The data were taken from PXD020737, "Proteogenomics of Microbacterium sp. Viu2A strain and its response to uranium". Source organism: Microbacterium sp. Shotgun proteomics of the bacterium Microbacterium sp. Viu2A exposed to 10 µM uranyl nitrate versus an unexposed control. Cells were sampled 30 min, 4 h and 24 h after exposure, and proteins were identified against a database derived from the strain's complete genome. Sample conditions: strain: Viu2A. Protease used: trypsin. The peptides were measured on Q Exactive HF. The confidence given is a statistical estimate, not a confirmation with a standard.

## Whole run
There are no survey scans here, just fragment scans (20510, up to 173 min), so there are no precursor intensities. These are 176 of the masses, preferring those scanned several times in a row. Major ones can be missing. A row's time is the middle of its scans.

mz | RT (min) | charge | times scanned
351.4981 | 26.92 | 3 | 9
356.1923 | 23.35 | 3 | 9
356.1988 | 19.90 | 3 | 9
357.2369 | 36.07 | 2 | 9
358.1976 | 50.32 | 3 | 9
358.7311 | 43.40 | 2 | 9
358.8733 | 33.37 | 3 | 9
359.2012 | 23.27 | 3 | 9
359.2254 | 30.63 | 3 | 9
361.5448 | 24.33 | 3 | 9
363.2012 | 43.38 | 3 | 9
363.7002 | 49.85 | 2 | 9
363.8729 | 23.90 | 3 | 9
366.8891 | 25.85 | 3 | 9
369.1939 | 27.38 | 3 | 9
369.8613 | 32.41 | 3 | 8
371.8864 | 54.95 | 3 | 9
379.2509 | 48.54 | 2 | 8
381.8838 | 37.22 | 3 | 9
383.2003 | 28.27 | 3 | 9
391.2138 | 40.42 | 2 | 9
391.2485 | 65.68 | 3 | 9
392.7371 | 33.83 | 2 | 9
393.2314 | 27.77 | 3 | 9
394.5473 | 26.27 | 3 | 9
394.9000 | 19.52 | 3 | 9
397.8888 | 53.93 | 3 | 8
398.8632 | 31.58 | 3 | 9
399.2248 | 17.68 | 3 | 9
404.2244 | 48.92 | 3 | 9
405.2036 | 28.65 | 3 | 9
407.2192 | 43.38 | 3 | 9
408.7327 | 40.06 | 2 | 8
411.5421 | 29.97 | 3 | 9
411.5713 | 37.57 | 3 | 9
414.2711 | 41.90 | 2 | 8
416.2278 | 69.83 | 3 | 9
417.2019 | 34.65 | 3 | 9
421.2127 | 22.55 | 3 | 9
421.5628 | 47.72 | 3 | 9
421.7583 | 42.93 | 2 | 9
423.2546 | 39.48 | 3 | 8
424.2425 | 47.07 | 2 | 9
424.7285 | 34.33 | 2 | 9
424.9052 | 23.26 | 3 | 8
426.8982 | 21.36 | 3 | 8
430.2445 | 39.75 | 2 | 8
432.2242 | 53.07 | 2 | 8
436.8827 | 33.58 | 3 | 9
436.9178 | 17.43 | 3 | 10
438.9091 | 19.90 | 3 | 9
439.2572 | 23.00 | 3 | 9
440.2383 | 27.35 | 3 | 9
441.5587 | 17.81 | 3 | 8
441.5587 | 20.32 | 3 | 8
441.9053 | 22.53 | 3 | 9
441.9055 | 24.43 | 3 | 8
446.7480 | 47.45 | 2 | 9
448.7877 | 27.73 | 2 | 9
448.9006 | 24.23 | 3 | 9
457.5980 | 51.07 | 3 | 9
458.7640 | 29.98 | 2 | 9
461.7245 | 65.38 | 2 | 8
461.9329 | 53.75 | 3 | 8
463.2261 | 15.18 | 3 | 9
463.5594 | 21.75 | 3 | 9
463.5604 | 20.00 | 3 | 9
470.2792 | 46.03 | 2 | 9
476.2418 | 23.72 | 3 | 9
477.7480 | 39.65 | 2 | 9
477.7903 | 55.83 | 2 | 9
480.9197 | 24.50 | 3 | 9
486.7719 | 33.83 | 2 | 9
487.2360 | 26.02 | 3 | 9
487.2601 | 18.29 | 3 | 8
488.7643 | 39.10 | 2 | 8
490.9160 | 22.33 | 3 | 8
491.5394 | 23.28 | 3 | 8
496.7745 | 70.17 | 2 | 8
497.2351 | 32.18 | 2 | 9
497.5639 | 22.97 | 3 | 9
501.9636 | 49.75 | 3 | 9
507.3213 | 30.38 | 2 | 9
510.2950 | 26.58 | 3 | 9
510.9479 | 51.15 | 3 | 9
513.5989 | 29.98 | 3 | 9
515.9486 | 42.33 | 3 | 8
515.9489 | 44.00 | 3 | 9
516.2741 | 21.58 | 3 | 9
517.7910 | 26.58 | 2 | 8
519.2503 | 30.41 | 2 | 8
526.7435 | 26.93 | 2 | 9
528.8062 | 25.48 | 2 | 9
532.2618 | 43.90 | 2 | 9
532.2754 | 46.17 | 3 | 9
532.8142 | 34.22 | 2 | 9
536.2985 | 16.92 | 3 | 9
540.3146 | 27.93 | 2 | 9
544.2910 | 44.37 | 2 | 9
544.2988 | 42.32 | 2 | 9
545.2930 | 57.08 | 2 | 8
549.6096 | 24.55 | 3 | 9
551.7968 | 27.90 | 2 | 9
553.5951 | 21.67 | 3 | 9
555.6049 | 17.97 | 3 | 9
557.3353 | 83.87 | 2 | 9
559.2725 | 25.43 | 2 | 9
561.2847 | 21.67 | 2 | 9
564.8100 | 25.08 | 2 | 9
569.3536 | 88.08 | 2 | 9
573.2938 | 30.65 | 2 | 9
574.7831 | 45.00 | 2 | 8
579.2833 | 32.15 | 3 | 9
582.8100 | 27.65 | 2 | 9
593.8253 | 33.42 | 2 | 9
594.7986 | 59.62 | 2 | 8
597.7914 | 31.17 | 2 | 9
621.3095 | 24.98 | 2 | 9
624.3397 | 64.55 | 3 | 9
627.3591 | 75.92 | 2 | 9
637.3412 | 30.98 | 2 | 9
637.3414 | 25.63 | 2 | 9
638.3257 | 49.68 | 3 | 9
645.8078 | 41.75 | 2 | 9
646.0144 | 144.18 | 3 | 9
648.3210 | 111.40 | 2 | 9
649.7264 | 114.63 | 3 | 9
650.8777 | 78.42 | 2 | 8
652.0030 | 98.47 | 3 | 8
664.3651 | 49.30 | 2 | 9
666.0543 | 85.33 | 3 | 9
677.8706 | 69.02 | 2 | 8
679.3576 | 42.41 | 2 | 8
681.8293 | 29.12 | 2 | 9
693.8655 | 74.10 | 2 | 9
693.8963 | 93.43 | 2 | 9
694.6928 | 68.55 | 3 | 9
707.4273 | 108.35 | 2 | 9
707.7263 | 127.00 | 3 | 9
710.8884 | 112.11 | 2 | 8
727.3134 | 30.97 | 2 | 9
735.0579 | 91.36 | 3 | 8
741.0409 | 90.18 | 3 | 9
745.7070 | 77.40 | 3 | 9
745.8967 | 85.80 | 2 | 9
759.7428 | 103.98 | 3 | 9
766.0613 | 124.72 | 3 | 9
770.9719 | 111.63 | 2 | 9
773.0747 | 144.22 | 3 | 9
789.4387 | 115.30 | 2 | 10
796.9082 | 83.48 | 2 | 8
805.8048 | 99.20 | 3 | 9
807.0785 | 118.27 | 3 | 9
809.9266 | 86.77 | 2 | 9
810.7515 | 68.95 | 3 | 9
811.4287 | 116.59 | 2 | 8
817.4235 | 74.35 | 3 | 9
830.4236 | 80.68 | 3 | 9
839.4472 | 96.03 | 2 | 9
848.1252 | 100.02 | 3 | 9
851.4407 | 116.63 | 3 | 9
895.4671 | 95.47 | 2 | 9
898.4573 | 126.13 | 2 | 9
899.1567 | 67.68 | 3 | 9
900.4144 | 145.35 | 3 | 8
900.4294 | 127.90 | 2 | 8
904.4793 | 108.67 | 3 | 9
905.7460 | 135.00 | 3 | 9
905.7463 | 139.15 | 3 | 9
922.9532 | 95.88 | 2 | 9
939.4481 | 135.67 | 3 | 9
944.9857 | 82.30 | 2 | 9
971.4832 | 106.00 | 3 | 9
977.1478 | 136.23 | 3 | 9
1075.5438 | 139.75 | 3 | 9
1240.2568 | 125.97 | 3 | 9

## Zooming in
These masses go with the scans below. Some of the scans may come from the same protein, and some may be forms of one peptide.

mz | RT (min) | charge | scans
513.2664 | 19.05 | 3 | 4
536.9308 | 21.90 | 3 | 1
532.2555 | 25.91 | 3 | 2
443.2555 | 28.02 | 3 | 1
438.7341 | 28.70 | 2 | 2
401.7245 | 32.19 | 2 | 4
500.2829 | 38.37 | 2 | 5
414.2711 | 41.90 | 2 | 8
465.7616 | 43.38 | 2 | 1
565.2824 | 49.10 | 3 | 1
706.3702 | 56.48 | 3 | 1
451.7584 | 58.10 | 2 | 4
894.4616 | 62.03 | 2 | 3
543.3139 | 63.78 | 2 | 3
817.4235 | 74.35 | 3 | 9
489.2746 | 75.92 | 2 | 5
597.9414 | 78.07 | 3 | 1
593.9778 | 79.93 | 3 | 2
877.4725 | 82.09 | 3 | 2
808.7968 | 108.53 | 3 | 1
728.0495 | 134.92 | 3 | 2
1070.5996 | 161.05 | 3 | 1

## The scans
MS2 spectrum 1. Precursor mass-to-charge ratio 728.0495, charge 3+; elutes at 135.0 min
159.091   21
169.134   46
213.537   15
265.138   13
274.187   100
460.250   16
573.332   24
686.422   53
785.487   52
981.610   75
Best candidate: AGLDQEIWQC(+57.02)PVVLLADVR
Estimated confidence: fairly confident
Annotation:
  159.091 imm(W)
  274.187 y2
  460.250 y4
  573.332 y5
  686.422 y6
  785.487 y7
  981.610 y9

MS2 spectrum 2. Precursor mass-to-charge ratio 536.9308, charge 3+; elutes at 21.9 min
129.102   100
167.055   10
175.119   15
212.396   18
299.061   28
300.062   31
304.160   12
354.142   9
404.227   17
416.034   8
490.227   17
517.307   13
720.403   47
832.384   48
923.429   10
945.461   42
Best candidate: KTYGHVSDGM(+15.99)IASAR
Estimated confidence: fairly confident
Annotation:
  175.119 y1
  404.227 y4
  517.307 y5
  923.429 y9
  945.461 b9

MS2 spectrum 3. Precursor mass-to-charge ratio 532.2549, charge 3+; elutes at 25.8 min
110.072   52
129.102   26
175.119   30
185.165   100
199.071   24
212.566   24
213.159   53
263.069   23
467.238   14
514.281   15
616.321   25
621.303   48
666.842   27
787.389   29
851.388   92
Best candidate: M(+15.99)DTANLTREETAAR
Estimated confidence: fairly confident
Annotation:
  175.119 y1
  199.071 b2-CH4SO
  263.069 b2
  467.238 y8++
  616.321 y11++
  666.842 y12++

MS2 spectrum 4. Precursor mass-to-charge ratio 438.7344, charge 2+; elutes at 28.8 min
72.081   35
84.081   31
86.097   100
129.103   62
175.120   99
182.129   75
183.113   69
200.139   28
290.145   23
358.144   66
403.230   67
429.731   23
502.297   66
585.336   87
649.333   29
Best candidate: QVM(+15.99)VIDR
Estimated confidence: confident
Annotation:
  72.081 imm(V)
  86.097 imm(L/I)
  175.120 y1
  200.139 a2
  290.145 y2
  358.144 b3-NH3
  403.230 y3
  429.731 parent-H2O++
  502.297 y4
  585.336 y5-CH4SO
  649.333 y5

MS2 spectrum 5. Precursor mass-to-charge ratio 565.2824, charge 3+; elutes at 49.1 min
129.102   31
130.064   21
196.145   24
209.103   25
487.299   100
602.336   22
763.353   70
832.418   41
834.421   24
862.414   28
Best candidate: DRFWTGVTEDPKSR
Estimated confidence: fairly confident
Annotation:
  487.299 y4
  763.353 b6
  832.418 y7
  834.421 a7
  862.414 b7

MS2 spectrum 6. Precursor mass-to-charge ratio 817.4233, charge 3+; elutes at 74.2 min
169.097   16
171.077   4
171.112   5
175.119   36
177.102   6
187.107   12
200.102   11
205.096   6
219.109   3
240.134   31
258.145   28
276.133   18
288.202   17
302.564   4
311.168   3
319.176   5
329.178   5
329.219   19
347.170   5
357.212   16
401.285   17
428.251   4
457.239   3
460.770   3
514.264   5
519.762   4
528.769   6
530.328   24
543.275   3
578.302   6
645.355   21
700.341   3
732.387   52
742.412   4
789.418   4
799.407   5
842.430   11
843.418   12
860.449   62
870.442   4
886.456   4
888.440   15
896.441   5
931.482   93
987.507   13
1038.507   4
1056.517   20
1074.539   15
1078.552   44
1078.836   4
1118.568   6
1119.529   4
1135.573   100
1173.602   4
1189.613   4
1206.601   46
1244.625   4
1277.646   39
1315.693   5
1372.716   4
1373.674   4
Best candidate: VSAVADKAGSTSVAAGFAQSDELIR
Estimated confidence: confident
Annotation:
  169.097 b2-H2O
  171.112 int AV
  175.119 y1
  177.102 int GF-CO
  187.107 b2
  200.102 int AQ
  205.096 int GF
  240.134 b3-H2O
  258.145 b3
  276.133 int AGF
  288.202 y2
  329.219 a4
  347.170 int FAQ
  357.212 b4
  401.285 y3
  428.251 b5
  457.239 y8-H2O++
  528.769 b12-H2O++
  530.328 y4
  543.275 b6
  578.302 b13-H2O++
  645.355 y5
  732.387 y6
  742.412 b8
  842.430 y7-H2O
  843.418 y7-NH3
  860.449 y7
  886.456 b10
  931.482 y8
  987.507 b11
  1038.507 y21-H2O++
  1056.517 b12-H2O
  1074.539 b12
  1078.552 y9
  1135.573 y10
  1173.602 b13
  1206.601 y11
  1277.646 y12
  1315.693 b15
  1372.716 b16

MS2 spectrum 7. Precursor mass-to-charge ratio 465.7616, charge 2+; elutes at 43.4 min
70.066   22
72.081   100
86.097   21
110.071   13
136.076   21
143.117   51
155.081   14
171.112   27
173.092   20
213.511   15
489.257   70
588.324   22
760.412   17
Best candidate: VATAVWAGR
Estimated confidence: fairly confident
Annotation:
  72.081 imm(V)
  143.117 a2
  155.081 int AT-H2O
  171.112 b2
  173.092 int AT
  489.257 y4
  588.324 y5
  760.412 y7

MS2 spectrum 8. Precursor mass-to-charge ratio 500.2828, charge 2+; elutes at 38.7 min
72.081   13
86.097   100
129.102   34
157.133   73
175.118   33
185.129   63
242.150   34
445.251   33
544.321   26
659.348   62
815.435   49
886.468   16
Best candidate: LAGVDVAAQR
Estimated confidence: confident
Annotation:
  72.081 imm(V)
  86.097 imm(L/I)
  157.133 a2
  175.118 y1
  185.129 b2
  242.150 b3
  445.251 y4
  544.321 y5
  659.348 y6
  815.435 y8
  886.468 y9

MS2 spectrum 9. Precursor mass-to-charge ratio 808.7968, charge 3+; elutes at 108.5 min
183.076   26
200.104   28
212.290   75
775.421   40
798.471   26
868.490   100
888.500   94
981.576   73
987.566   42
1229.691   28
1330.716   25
Best candidate: KAQLQDIAILTGGQVITEEVGLK
Estimated confidence: fairly confident
Annotation:
  200.104 int AQ
  775.421 y7
  868.490 b8
  888.500 y8
  981.576 b9
  987.566 y9
  1229.691 y12
  1330.716 y13

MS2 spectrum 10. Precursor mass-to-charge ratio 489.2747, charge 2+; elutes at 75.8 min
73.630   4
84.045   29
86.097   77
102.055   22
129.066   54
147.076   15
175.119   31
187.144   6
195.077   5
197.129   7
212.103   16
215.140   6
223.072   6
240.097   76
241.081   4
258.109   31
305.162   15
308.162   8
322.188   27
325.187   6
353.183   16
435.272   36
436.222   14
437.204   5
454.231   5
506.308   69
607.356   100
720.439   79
Best candidate: unknown

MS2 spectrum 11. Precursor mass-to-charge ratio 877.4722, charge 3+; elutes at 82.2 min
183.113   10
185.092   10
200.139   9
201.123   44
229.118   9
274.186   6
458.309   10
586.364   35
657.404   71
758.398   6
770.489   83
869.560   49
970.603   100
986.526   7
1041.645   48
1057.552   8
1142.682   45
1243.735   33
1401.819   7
Best candidate: EVAKKTDDVAGDGTTTATVLAQALVR
Estimated confidence: confident
Annotation:
  200.139 int AK
  201.123 a2
  229.118 b2
  274.186 y2
  458.309 y4
  586.364 y5
  657.404 b6
  770.489 y7
  869.560 y8
  970.603 y9
  986.526 b9
  1041.645 y10
  1057.552 b10
  1142.682 y11
  1243.735 y12
  1401.819 y14

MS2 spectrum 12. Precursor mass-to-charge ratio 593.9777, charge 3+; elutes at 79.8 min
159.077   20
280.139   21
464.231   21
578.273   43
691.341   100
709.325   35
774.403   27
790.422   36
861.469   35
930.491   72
Best candidate: AAHVADGSPLAVLNASMR
Estimated confidence: fairly confident
Annotation:
  159.077 int AS
  280.139 b3
  464.231 y4
  578.273 y5
  709.325 b8
  790.422 y7
  861.469 y8

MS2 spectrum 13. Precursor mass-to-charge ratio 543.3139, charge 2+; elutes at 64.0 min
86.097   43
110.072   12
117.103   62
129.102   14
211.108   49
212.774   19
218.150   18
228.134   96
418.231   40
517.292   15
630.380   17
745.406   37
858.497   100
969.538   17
Best candidate: VQLDLVAEAK
Estimated confidence: confident
Annotation:
  86.097 imm(L/I)
  129.102 y1-H2O
  211.108 b2-NH3
  218.150 y2
  228.134 b2
  418.231 y4
  517.292 y5
  630.380 y6
  745.406 y7
  858.497 y8
  969.538 y9-NH3

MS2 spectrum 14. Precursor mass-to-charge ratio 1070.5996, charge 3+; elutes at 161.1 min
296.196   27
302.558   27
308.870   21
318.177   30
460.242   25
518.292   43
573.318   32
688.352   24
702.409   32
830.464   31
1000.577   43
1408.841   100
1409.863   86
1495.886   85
Best candidate: VSTTAIDPTVAAGAAQFLSPVVLGLQALTVNGK
Estimated confidence: fairly confident
Annotation:
  296.196 int PVV
  318.177 y3
  460.242 b5
  518.292 y5
  573.318 b6
  688.352 b7
  702.409 y7
  830.464 y8
  1000.577 y10
  1408.841 y14
  1495.886 y15

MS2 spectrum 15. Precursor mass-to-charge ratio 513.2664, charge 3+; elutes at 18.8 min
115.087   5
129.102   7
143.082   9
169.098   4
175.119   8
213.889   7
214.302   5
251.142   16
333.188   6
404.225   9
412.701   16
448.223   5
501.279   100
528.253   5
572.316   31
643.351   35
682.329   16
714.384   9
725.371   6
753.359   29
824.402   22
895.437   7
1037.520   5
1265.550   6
Best candidate: DAARNPGAAAAAPASAR
Estimated confidence: confident
Annotation:
  115.087 int AA-CO
  143.082 int AA
  169.098 int AP
  175.119 y1
  251.142 y5++
  333.188 y3
  404.225 y4
  412.701 b9++
  448.223 b10++
  501.279 y5
  528.253 b5
  572.316 y6
  643.351 y7
  682.329 b7
  714.384 y8
  725.371 a8
  753.359 b8
  824.402 b9
  895.437 b10
  1037.520 b12

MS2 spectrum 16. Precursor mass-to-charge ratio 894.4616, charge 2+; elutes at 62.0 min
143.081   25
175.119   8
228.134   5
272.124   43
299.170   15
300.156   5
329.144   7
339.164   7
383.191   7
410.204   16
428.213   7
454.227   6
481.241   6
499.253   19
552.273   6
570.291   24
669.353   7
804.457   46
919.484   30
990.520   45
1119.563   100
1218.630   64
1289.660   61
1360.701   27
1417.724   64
Best candidate: AAEVGAAVEADGTTASIVR
Estimated confidence: confident
Annotation:
  143.081 b2
  175.119 y1
  228.134 int VGA
  272.124 b3
  299.170 int VGAA
  300.156 int AEV
  410.204 b5-H2O
  428.213 b5
  481.241 b6-H2O
  499.253 b6
  552.273 b7-H2O
  570.291 b7
  669.353 b8
  804.457 y8
  919.484 y9
  990.520 y10
  1119.563 y11
  1218.630 y12
  1289.660 y13
  1360.701 y14
  1417.724 y15

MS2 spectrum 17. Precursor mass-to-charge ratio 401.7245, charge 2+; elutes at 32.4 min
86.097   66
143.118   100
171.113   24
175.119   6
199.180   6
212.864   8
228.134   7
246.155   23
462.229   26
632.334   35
Best candidate: GLGISEAR
Estimated confidence: confident
Annotation:
  86.097 imm(L/I)
  143.118 a2
  171.113 b2
  175.119 y1
  228.134 b3
  246.155 y2
  462.229 y4
  632.334 y6

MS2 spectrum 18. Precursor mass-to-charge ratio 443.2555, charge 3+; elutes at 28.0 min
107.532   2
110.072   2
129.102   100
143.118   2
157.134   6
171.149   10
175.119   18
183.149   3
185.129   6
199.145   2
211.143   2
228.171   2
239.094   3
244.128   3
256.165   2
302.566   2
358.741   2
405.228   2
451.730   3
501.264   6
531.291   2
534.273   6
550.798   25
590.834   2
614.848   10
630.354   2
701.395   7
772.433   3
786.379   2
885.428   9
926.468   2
Best candidate: VKVVPRDEMVR
Estimated confidence: confident
Annotation:
  175.119 y1
  211.143 b2-NH3
  228.171 b2
  405.228 y3
  451.730 y7++
  501.264 y8++
  534.273 y4
  550.798 y9++
  614.848 y10++
  885.428 y7-NH3

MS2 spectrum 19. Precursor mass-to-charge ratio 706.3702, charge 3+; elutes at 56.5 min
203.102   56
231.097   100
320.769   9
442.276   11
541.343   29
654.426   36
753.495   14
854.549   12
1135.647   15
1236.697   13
Best candidate: TEIGDEVHTGSHTVLVAPVR
Estimated confidence: fairly confident
Annotation:
  203.102 a2
  231.097 b2
  442.276 y4
  541.343 y5
  654.426 y6
  753.495 y7
  854.549 y8
  1135.647 y11
  1236.697 y12

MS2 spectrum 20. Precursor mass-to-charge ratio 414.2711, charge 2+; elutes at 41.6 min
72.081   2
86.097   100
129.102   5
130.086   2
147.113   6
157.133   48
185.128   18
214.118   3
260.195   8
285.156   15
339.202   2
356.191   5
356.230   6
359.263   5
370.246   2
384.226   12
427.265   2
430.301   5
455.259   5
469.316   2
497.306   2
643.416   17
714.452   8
Best candidate: LAGGVAVIK
Estimated confidence: confident
Annotation:
  72.081 imm(V)
  86.097 imm(L/I)
  129.102 y1-H2O
  130.086 y1-NH3
  147.113 y1
  157.133 a2
  185.128 b2
  214.118 int GGV
  260.195 y2
  285.156 int AGGV
  359.263 y3
  430.301 y4
  643.416 y7
  714.452 y8

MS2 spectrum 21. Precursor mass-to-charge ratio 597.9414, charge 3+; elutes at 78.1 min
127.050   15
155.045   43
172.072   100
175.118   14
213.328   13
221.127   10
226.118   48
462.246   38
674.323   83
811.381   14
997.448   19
Best candidate: GNVETFFGEHPDTWR
Estimated confidence: fairly confident
Annotation:
  155.045 b2-NH3
  172.072 b2
  175.118 y1
  462.246 y3
  674.323 y5
  811.381 y6
  997.448 y8

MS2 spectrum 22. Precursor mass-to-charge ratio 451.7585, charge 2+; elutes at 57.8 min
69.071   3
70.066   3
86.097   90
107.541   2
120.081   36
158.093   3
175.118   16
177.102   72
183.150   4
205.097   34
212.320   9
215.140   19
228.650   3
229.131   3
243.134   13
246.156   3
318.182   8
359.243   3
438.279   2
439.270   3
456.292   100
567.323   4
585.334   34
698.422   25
Best candidate: GFIEPIAR
Estimated confidence: confident
Annotation:
  70.066 imm(P)
  86.097 imm(L/I)
  120.081 imm(F)
  158.093 y1-NH3
  175.118 y1
  177.102 a2
  205.097 b2
  215.140 int IE-CO
  228.650 y4++
  229.131 y2-NH3
  243.134 int IE
  246.156 y2
  318.182 b3
  359.243 y3
  439.270 y4-NH3
  456.292 y4
  567.323 y5-H2O
  585.334 y5
  698.422 y6

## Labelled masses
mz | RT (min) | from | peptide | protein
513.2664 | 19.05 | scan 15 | DAARNPGAAAAAPASAR | PH domain-containing protein (A0AAD3X2H9)
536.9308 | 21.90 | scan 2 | KTYGHVSDGM(+15.99)IASAR | pheT
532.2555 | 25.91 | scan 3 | M(+15.99)DTANLTREETAAR | pepN
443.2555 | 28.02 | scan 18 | VKVVPRDEMVR | ferredoxin--NADP(+) reductase (A0AAJ5SKX8)
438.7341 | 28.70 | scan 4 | QVM(+15.99)VIDR | ferredoxin--NADP(+) reductase (A0AAJ5SKX8)
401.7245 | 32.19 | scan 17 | GLGISEAR | gatB
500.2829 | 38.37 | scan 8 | LAGVDVAAQR | pheT
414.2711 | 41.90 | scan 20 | LAGGVAVIK | groL
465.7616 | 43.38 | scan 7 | VATAVWAGR | Transglycosylase domain-containing protein (A0AAJ5V9S9)
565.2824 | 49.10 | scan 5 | DRFWTGVTEDPKSR | ileS
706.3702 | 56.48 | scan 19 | TEIGDEVHTGSHTVLVAPVR | glmU
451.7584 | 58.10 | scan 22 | GFIEPIAR | Fe-S cluster assembly protein SufB (A0A4Y4BBX2)
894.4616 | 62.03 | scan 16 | AAEVGAAVEADGTTASIVR | Iron siderophore-binding protein (A0A4Y4B727)
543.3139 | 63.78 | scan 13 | VQLDLVAEAK | guaA
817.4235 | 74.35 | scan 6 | VSAVADKAGSTSVAAGFAQSDELIR | DNA starvation/stationary phase protection protein (A0ACD4B1F5)
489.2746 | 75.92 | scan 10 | unlabelled | -
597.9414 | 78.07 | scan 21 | GNVETFFGEHPDTWR | tRNA (Adenine-N1)-methyltransferase (A0ACD4BB60)
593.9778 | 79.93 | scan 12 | AAHVADGSPLAVLNASMR | pheS
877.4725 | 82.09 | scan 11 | EVAKKTDDVAGDGTTTATVLAQALVR | groL
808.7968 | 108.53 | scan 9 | KAQLQDIAILTGGQVITEEVGLK | groL
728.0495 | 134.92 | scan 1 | AGLDQEIWQC(+57.02)PVVLLADVR | guaA
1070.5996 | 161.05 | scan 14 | VSTTAIDPTVAAGAAQFLSPVVLGLQALTVNGK | DNA starvation/stationary phase protection protein (A0ACD4B1F5)

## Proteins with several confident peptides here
- Scans 1 and 13: 2 peptides of GMP synthase [glutamine-hydrolyzing] (guaA, A0AAD3ZXZ8, Microbacterium maritypicum). These scans cover residues 317-326 and 440-458 of its 528 residues.
- Scans 2 and 8: 2 peptides of Phenylalanine--tRNA ligase beta subunit (pheT, A0A4Y4B377, Microbacterium maritypicum). These scans cover residues 114-128 and 820-829 of its 836 residues.
- Scans 4 and 18: 2 peptides of ferredoxin--NADP(+) reductase (PWF71_13845, A0AAJ5SKX8, Microbacterium maritypicum). These scans cover residues 241-247 and 442-452 of its 457 residues.
- Scans 6 and 14: 2 peptides of DNA starvation/stationary phase protection protein (NMQ05_09340, A0ACD4B1F5, Microbacterium maritypicum). These scans cover residues 7-39 and 86-110 of its 161 residues.
- Scans 9, 11 and 20: 3 peptides of Chaperonin GroEL (groL, A0ACD4B3T3, Microbacterium maritypicum). These scans cover residues 75-100, 284-306 and 370-378 of its 539 residues.